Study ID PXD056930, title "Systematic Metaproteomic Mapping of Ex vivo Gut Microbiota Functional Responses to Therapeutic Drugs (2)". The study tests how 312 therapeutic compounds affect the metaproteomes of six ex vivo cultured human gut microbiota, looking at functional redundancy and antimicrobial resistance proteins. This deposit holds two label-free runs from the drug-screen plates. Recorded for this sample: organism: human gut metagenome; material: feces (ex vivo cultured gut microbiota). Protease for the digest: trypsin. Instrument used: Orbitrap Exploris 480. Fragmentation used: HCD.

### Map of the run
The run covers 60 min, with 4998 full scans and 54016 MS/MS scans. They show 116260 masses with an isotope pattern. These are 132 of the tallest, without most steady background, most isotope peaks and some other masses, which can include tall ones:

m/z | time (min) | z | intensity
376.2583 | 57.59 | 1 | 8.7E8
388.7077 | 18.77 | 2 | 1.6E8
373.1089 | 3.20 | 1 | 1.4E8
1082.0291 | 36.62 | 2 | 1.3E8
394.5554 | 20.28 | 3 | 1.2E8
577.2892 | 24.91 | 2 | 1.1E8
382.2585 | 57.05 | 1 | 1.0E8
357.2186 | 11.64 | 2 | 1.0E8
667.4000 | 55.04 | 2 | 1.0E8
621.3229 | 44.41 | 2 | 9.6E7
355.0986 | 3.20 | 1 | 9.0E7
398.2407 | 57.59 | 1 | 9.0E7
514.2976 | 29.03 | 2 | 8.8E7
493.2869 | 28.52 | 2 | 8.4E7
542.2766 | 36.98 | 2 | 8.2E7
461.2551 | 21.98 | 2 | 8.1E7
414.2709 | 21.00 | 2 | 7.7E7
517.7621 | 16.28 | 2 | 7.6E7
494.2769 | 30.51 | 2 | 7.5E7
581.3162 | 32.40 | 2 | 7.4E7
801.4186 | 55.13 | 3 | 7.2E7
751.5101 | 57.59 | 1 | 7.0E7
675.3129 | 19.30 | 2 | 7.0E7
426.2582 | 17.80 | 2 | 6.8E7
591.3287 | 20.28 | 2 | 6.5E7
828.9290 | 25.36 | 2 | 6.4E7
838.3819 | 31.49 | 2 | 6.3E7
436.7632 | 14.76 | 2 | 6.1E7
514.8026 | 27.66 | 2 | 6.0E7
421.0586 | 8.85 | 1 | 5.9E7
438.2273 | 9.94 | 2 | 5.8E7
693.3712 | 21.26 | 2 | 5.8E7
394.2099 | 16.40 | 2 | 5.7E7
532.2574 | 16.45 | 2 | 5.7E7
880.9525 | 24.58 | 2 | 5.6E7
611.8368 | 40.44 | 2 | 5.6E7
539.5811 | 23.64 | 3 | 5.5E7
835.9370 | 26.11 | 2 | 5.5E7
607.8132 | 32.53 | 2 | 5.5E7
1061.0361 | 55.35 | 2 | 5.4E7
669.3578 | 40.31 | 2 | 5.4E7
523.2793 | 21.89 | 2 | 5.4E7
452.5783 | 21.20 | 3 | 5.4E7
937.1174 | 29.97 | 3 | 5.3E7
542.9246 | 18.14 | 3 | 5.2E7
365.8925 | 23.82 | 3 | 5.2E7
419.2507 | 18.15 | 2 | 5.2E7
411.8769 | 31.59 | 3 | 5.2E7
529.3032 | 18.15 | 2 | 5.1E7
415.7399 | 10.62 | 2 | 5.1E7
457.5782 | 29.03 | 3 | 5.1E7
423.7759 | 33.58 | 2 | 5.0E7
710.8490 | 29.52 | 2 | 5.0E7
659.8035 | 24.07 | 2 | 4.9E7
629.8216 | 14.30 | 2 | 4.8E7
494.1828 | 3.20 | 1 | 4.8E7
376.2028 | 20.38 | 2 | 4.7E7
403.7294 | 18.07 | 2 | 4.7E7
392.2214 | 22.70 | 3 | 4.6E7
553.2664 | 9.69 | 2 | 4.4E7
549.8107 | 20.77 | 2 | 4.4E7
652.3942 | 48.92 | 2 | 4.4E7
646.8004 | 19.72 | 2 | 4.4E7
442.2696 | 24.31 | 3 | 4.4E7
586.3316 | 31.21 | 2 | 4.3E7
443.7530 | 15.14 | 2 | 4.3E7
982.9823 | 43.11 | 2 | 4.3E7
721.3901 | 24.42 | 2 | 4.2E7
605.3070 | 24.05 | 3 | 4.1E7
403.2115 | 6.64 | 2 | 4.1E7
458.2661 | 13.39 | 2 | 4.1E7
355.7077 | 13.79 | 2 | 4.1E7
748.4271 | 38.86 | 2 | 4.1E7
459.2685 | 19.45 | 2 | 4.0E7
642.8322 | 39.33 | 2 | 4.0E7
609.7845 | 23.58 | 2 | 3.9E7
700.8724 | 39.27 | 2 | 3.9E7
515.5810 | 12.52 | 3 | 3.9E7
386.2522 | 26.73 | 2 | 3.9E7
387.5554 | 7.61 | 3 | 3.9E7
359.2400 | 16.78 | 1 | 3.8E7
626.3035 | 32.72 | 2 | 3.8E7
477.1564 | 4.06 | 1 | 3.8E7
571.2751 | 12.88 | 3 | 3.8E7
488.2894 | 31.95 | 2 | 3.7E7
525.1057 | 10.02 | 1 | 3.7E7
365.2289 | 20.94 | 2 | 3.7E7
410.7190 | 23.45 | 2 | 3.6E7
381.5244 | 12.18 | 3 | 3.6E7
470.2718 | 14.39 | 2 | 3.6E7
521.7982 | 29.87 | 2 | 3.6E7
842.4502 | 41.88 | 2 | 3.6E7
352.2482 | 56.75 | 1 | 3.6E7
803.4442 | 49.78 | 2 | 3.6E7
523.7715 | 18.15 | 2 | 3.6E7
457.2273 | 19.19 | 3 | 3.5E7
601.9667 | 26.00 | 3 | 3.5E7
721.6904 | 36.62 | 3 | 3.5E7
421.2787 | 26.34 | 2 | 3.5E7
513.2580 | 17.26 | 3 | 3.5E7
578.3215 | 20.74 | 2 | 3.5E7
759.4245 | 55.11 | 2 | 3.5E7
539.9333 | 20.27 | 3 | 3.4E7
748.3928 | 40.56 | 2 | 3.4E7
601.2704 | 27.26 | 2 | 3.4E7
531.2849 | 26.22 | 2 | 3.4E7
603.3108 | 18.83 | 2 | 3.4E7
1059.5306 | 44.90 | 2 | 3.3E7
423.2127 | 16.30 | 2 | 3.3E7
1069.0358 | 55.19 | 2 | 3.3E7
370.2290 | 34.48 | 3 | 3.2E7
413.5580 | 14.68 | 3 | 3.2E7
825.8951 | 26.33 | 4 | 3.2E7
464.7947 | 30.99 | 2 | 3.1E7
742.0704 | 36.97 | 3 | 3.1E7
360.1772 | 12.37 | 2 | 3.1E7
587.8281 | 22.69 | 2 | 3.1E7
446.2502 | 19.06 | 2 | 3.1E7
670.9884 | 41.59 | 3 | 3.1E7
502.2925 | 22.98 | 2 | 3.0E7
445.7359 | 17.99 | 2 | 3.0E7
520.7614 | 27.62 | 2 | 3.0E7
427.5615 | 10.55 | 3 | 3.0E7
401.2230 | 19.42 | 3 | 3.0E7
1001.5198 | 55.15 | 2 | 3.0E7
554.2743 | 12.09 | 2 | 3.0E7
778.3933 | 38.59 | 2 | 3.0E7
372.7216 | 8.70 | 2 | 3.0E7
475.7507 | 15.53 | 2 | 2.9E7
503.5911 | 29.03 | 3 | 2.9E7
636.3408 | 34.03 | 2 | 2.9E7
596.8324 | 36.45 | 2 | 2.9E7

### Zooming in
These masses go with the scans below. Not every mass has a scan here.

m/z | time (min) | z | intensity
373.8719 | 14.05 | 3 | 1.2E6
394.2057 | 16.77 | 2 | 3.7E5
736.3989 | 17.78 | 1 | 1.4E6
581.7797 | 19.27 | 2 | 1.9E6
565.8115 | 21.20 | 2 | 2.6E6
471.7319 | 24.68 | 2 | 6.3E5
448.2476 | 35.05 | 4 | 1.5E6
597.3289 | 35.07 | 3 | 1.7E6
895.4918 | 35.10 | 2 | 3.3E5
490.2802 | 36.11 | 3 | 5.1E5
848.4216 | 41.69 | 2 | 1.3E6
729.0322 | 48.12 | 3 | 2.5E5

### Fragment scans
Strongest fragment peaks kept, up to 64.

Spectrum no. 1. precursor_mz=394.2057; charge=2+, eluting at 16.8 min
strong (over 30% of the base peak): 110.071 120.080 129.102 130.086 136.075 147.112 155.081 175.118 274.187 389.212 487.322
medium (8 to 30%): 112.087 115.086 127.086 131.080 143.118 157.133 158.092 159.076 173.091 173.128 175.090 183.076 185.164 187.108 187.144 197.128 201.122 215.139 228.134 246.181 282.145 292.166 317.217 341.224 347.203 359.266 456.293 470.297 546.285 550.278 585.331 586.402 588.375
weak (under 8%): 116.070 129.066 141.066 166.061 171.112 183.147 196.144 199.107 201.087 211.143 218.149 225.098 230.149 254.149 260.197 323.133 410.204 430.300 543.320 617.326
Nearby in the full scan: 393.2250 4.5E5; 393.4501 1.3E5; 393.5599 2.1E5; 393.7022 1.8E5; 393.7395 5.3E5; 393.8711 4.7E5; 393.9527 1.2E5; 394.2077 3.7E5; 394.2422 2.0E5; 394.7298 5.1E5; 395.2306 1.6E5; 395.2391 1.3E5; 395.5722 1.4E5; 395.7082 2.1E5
Rank 1: none found

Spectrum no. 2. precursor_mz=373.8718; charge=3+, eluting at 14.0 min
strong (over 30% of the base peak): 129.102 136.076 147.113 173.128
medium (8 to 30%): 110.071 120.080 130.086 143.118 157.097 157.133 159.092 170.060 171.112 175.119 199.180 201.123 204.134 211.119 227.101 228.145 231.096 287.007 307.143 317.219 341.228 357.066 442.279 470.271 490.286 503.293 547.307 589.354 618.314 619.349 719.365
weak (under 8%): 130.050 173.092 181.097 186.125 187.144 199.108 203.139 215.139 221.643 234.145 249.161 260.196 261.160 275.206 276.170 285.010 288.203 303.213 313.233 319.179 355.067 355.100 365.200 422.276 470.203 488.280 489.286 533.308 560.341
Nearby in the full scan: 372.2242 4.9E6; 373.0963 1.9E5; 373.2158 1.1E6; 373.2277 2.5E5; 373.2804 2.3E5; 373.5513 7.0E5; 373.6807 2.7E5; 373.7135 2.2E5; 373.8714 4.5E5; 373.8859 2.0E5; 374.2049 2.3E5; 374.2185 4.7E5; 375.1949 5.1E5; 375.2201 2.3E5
Rank 1: LSSLTDAEKR
Assignment confidence: near certain
Assigned peaks: 173.13 -> a2, 175.12 -> y1, 201.12 -> b2, 303.21 -> y2, 503.29 -> y4, 618.31 -> y5, 719.37 -> y6

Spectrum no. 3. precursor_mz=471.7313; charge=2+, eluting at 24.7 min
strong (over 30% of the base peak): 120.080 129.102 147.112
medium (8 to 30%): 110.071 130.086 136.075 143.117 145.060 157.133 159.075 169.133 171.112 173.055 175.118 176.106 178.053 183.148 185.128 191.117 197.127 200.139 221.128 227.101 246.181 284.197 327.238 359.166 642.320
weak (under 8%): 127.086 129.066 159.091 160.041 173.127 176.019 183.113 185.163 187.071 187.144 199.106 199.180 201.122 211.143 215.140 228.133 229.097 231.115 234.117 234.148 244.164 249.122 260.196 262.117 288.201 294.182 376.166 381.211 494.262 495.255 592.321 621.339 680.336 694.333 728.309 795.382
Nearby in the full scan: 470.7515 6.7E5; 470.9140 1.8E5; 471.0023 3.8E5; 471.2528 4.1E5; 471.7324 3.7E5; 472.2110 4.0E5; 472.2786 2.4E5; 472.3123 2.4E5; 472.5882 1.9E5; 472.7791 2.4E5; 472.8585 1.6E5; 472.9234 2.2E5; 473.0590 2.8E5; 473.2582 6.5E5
Rank 1: FTAEEAFK
Assignment confidence: near certain
Assigned peaks: 120.08 -> imm(F), 129.10 -> y1-18, 130.09 -> y1-17, 147.11 -> y1, 221.13 -> a2, 231.12 -> b2-18, 249.12 -> b2, 294.18 -> y2, 494.26 -> y4, 694.33 -> y6, 795.38 -> y7

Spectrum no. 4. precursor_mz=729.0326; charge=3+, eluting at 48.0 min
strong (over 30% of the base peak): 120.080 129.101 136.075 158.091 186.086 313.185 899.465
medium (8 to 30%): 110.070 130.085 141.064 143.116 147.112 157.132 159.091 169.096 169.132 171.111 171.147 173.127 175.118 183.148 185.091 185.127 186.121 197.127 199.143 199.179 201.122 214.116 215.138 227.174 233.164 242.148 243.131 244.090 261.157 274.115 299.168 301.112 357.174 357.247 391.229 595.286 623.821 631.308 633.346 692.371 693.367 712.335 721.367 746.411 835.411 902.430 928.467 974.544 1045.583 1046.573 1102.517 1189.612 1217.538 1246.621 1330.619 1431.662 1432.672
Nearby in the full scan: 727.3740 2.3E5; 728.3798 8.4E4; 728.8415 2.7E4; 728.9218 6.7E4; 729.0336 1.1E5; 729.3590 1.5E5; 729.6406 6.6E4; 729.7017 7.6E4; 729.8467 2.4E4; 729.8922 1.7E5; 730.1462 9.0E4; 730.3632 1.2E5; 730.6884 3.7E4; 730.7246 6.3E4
Rank 1: NALLENVTLDAEGHIDFADK
Assignment confidence: very likely
Assigned peaks: 110.07 -> imm(H), 120.08 -> imm(F), 129.10 -> y1-18, 130.09 -> y1-17, 147.11 -> y1, 158.09 -> a2, 186.09 -> b2, 299.17 -> b3, 357.17 -> LEN internal, 902.43 -> y8, 1102.52 -> y10, 1217.54 -> y11, 1330.62 -> y12, 1431.66 -> y13, 1432.67 -> y13 iso1

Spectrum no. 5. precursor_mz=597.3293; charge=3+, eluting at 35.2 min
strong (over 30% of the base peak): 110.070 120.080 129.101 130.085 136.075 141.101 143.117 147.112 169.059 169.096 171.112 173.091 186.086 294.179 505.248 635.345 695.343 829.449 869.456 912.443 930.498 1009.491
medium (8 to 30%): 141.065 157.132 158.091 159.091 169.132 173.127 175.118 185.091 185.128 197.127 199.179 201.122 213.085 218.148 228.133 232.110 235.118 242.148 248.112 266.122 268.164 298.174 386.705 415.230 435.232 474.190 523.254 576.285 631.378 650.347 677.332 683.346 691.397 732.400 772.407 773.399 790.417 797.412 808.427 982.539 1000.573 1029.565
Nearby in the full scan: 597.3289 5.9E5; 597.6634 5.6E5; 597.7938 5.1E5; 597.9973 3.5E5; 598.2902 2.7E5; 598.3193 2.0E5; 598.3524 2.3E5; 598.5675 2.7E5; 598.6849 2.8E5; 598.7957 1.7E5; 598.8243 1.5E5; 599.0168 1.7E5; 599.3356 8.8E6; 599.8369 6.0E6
Rank 1: GAHTGVTAILPHGGNLFK
Assignment confidence: near certain
Assigned peaks: 110.07 -> imm(H), 120.08 -> imm(F), 129.10 -> y1-18, 130.09 -> y1-17, 147.11 -> y1, 248.11 -> b3-18, 266.12 -> b3, 294.18 -> y2, 386.71 -> y7^2, 435.23 -> y8^2, 505.25 -> b6-18, 523.25 -> b6, 576.29 -> PHGGNL internal, 635.35 -> y6, 677.33 -> b8-18, 683.35 -> b15-18^2, 695.34 -> b8, 772.41 -> y7, 790.42 -> b9-18, 808.43 -> b9, 869.46 -> y8, 982.54 -> y9
Another precursor seems to contribute: ANPDFNIEFK (2+), giving 186.09 -> b2, 650.35 -> y5, 797.41 -> y6, 912.44 -> y7, 1009.49 -> y8

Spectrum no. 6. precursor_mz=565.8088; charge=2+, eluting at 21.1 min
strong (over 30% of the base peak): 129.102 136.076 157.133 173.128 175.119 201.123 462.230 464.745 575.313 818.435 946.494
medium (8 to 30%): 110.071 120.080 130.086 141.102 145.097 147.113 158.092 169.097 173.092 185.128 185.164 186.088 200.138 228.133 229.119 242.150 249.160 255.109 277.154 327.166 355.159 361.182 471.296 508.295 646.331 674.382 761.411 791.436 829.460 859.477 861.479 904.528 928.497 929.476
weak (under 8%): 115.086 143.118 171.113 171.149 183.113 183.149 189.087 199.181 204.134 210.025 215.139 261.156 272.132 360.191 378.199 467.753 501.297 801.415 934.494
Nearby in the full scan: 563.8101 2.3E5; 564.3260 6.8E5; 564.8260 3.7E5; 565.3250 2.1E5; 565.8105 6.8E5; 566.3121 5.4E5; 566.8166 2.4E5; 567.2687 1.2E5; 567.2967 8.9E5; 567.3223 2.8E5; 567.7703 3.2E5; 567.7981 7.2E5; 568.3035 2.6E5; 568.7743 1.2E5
Rank 1: AIQGSVLTGER
Assignment confidence: near certain
Assigned peaks: 157.13 -> a2, 158.09 -> y1-17, 175.12 -> y1, 185.13 -> b2, 186.09 -> QG internal, 215.14 -> LT internal, 242.15 -> IQ internal, 361.18 -> y3, 462.23 -> y4, 464.75 -> y9-18^2, 575.31 -> y5, 674.38 -> y6, 761.41 -> y7, 801.42 -> y8-17, 818.44 -> y8, 929.48 -> y9-17, 946.49 -> y9

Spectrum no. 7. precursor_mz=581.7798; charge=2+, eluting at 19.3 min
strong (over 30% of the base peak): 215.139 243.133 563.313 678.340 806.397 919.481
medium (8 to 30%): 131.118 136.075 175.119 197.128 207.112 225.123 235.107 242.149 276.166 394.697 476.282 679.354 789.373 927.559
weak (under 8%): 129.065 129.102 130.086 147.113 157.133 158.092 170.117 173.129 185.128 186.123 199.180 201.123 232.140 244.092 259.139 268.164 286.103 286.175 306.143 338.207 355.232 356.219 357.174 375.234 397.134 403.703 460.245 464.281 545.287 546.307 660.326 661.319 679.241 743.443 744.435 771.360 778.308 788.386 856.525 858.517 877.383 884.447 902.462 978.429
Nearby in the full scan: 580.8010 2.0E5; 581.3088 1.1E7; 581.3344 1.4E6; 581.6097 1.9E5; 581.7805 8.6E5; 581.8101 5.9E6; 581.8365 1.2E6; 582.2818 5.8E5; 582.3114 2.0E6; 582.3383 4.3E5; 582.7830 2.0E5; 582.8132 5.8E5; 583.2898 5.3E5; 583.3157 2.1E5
Rank 1: ALTVVGDC(cam)DGR
Assignment confidence: likely
Assigned peaks: 157.13 -> a2, 158.09 -> y1-17, 175.12 -> y1, 185.13 -> b2, 232.14 -> y2, 268.16 -> b3-18, 286.18 -> b3, 679.24 -> y6, 778.31 -> y7, 877.38 -> y8, 978.43 -> y9

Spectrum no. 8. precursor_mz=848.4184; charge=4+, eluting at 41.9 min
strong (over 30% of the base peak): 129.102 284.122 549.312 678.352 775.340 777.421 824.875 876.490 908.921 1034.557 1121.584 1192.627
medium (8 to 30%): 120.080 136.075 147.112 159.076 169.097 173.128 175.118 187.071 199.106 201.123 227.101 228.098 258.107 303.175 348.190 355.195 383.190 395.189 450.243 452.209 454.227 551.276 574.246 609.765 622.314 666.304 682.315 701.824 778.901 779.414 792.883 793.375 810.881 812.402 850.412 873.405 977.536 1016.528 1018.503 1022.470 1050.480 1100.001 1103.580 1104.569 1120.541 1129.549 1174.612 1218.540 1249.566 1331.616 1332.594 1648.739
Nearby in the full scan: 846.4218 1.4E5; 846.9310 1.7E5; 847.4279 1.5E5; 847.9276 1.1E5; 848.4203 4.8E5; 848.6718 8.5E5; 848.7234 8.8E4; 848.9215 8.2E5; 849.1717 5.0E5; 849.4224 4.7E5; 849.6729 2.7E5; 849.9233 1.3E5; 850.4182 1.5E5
Rank 1: GEAFDPHQHQAIAM(ox)VPAPEGVASGTVVEVFQR
Assignment confidence: near certain
Assigned peaks: 120.08 -> imm(F), 159.08 -> a2, 169.10 -> PA internal, 173.13 -> TV-28 internal, 175.12 -> y1, 187.07 -> b2, 199.11 -> PE-28 internal, 201.12 -> TV internal, 227.10 -> PE internal, 258.11 -> b3, 284.12 -> PEG internal, 303.18 -> y2, 383.19 -> PEGV internal, 395.19 -> PAPE internal, 450.24 -> y3, 452.21 -> PAPEG internal, 454.23 -> PEGVA internal, 549.31 -> y4, 551.28 -> PAPEGV internal, 574.25 -> b10^2, 609.77 -> b11^2, 666.30 -> b12^2, 678.35 -> y5, 701.82 -> b13^2, 775.34 -> b14^2, 777.42 -> y6, 778.90 -> y15-18^2, 824.88 -> b15^2, 873.41 -> b16^2, 876.49 -> y7, 908.92 -> b17^2, 977.54 -> y8, 1034.56 -> y9, 1050.48 -> b20^2, 1103.58 -> y10-18, 1104.57 -> y10-17, 1121.58 -> y10, 1174.61 -> y11-18, 1192.63 -> y11, 1249.57 -> b25-17^2, 1331.62 -> b12, 1648.74 -> b15

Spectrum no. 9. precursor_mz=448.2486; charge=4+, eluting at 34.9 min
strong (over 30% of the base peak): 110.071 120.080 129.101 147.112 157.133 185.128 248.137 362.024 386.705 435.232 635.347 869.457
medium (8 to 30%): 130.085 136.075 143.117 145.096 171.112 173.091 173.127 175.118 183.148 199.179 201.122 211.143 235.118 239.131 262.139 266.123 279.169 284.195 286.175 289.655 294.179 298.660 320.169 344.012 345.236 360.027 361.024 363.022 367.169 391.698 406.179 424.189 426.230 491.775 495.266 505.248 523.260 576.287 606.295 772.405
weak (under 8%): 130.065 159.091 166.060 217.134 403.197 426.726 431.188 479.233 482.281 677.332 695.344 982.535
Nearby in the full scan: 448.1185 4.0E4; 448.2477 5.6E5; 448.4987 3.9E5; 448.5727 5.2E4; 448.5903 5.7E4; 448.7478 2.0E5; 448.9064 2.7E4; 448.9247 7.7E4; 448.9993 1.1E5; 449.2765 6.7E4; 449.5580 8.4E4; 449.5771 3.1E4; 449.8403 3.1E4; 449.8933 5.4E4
The same neutral mass as scan 5, in a different charge state and at about the same time. Recurring here: that scan's y1, y2, y6, y7, y7^2, y8, y8^2 and y9.
Rank 1: GAHTGVTAILPHGGNLFK
Assignment confidence: near certain
Assigned peaks: 110.07 -> imm(H), 120.08 -> imm(F), 129.10 -> y1-18, 130.09 -> y1-17, 145.10 -> TA-28 internal, 147.11 -> y1, 157.13 -> AI-28 internal, 173.09 -> TA internal, 173.13 -> VT-28 internal, 183.15 -> LP-28 internal, 185.13 -> AI internal, 201.12 -> VT internal, 211.14 -> LP internal, 235.12 -> PH internal, 266.12 -> b3, 286.18 -> TAI internal, 294.18 -> y2, 367.17 -> b4, 386.71 -> y7^2, 406.18 -> b5-18, 424.19 -> b5, 435.23 -> y8^2, 491.78 -> y9^2, 495.27 -> a6, 505.25 -> b6-18, 523.26 -> b6, 576.29 -> PHGGNL internal, 606.30 -> b7-18, 635.35 -> y6, 677.33 -> b8-18, 695.34 -> b8, 772.41 -> y7, 869.46 -> y8, 982.54 -> y9

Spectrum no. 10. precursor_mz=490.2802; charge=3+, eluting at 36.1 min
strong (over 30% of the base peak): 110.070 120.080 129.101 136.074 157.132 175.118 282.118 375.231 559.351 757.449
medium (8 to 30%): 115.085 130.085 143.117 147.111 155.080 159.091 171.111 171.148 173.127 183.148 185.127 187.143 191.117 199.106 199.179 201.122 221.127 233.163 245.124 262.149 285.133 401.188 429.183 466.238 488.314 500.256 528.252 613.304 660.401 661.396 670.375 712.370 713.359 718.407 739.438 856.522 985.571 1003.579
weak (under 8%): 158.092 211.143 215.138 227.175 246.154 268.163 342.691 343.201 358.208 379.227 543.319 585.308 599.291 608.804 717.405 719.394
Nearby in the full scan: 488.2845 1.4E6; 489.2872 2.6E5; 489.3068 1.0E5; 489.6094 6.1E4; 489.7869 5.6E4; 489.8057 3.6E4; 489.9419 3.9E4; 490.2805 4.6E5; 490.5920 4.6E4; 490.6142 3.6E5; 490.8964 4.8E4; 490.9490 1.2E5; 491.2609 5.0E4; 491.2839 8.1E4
Rank 1: AISGHFVPTAILSR
Assignment confidence: near certain
Assigned peaks: 110.07 -> imm(H), 120.08 -> imm(F), 157.13 -> a2, 158.09 -> y1-17, 171.11 -> PT-28 internal, 173.13 -> IS-28 internal, 175.12 -> y1, 185.13 -> b2, 199.11 -> PT internal, 199.18 -> IL-28 internal, 201.12 -> IS internal, 227.18 -> IL internal, 245.12 -> y2-17, 262.15 -> y2, 282.12 -> SGH internal, 285.13 -> HF internal, 358.21 -> y3-17, 375.23 -> y3, 379.23 -> y7^2, 429.18 -> SGHF internal, 466.24 -> b5, 488.31 -> y4, 559.35 -> y5, 585.31 -> a6, 613.30 -> b6, 660.40 -> y6, 712.37 -> b7, 739.44 -> y7-18, 757.45 -> y7, 856.52 -> y8, 985.57 -> y9-18, 1003.58 -> y9

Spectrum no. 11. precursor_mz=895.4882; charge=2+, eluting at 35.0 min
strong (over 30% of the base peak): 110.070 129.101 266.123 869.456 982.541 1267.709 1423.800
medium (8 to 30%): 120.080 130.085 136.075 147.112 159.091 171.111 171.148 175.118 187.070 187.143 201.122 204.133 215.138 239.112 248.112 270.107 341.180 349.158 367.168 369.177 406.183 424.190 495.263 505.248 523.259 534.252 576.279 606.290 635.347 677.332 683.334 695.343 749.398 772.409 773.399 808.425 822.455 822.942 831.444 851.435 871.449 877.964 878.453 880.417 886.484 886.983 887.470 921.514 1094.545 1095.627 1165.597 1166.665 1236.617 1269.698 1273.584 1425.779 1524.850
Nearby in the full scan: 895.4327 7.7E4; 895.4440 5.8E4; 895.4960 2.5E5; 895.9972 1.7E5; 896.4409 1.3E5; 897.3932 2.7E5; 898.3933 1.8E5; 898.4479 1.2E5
The same neutral mass as scan 9, at another charge and at about the same time. Recurring here: that scan's b5, b6, b8, y1, y6, y7, y8 and y9.
Rank 1: GAHTGVTAILPHGGNLFK
Assignment confidence: near certain
Assigned peaks: 110.07 -> imm(H), 120.08 -> imm(F), 129.10 -> y1-18, 130.09 -> y1-17, 147.11 -> y1, 201.12 -> VT internal, 239.11 -> HT internal, 248.11 -> b3-18, 266.12 -> b3, 349.16 -> b4-18, 367.17 -> b4, 406.18 -> b5-18, 424.19 -> b5, 495.26 -> a6, 505.25 -> b6-18, 523.26 -> b6, 606.29 -> b7-18, 635.35 -> y6, 677.33 -> b8-18, 695.34 -> b8, 772.41 -> y7, 808.43 -> b9, 822.46 -> y16-18^2, 822.94 -> y16-17^2, 869.46 -> y8, 886.48 -> prec-18^2, 886.98 -> prec-18^2 iso1, 921.51 -> b10, 982.54 -> y9, 1095.63 -> y10, 1166.67 -> y11, 1267.71 -> y12, 1423.80 -> y14, 1524.85 -> y15

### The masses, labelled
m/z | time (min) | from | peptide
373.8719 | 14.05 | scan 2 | LSSLTDAEKR
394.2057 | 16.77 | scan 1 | unknown
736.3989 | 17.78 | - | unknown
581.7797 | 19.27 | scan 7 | ALTVVGDC(cam)DGR (uncertain)
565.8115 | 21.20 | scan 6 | AIQGSVLTGER
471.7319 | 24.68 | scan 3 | FTAEEAFK
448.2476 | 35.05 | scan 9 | GAHTGVTAILPHGGNLFK
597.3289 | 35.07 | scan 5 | GAHTGVTAILPHGGNLFK
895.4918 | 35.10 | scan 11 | GAHTGVTAILPHGGNLFK
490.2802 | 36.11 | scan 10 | AISGHFVPTAILSR
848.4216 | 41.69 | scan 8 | GEAFDPHQHQAIAM(ox)VPAPEGVASGTVVEVFQR
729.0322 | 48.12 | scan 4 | NALLENVTLDAEGHIDFADK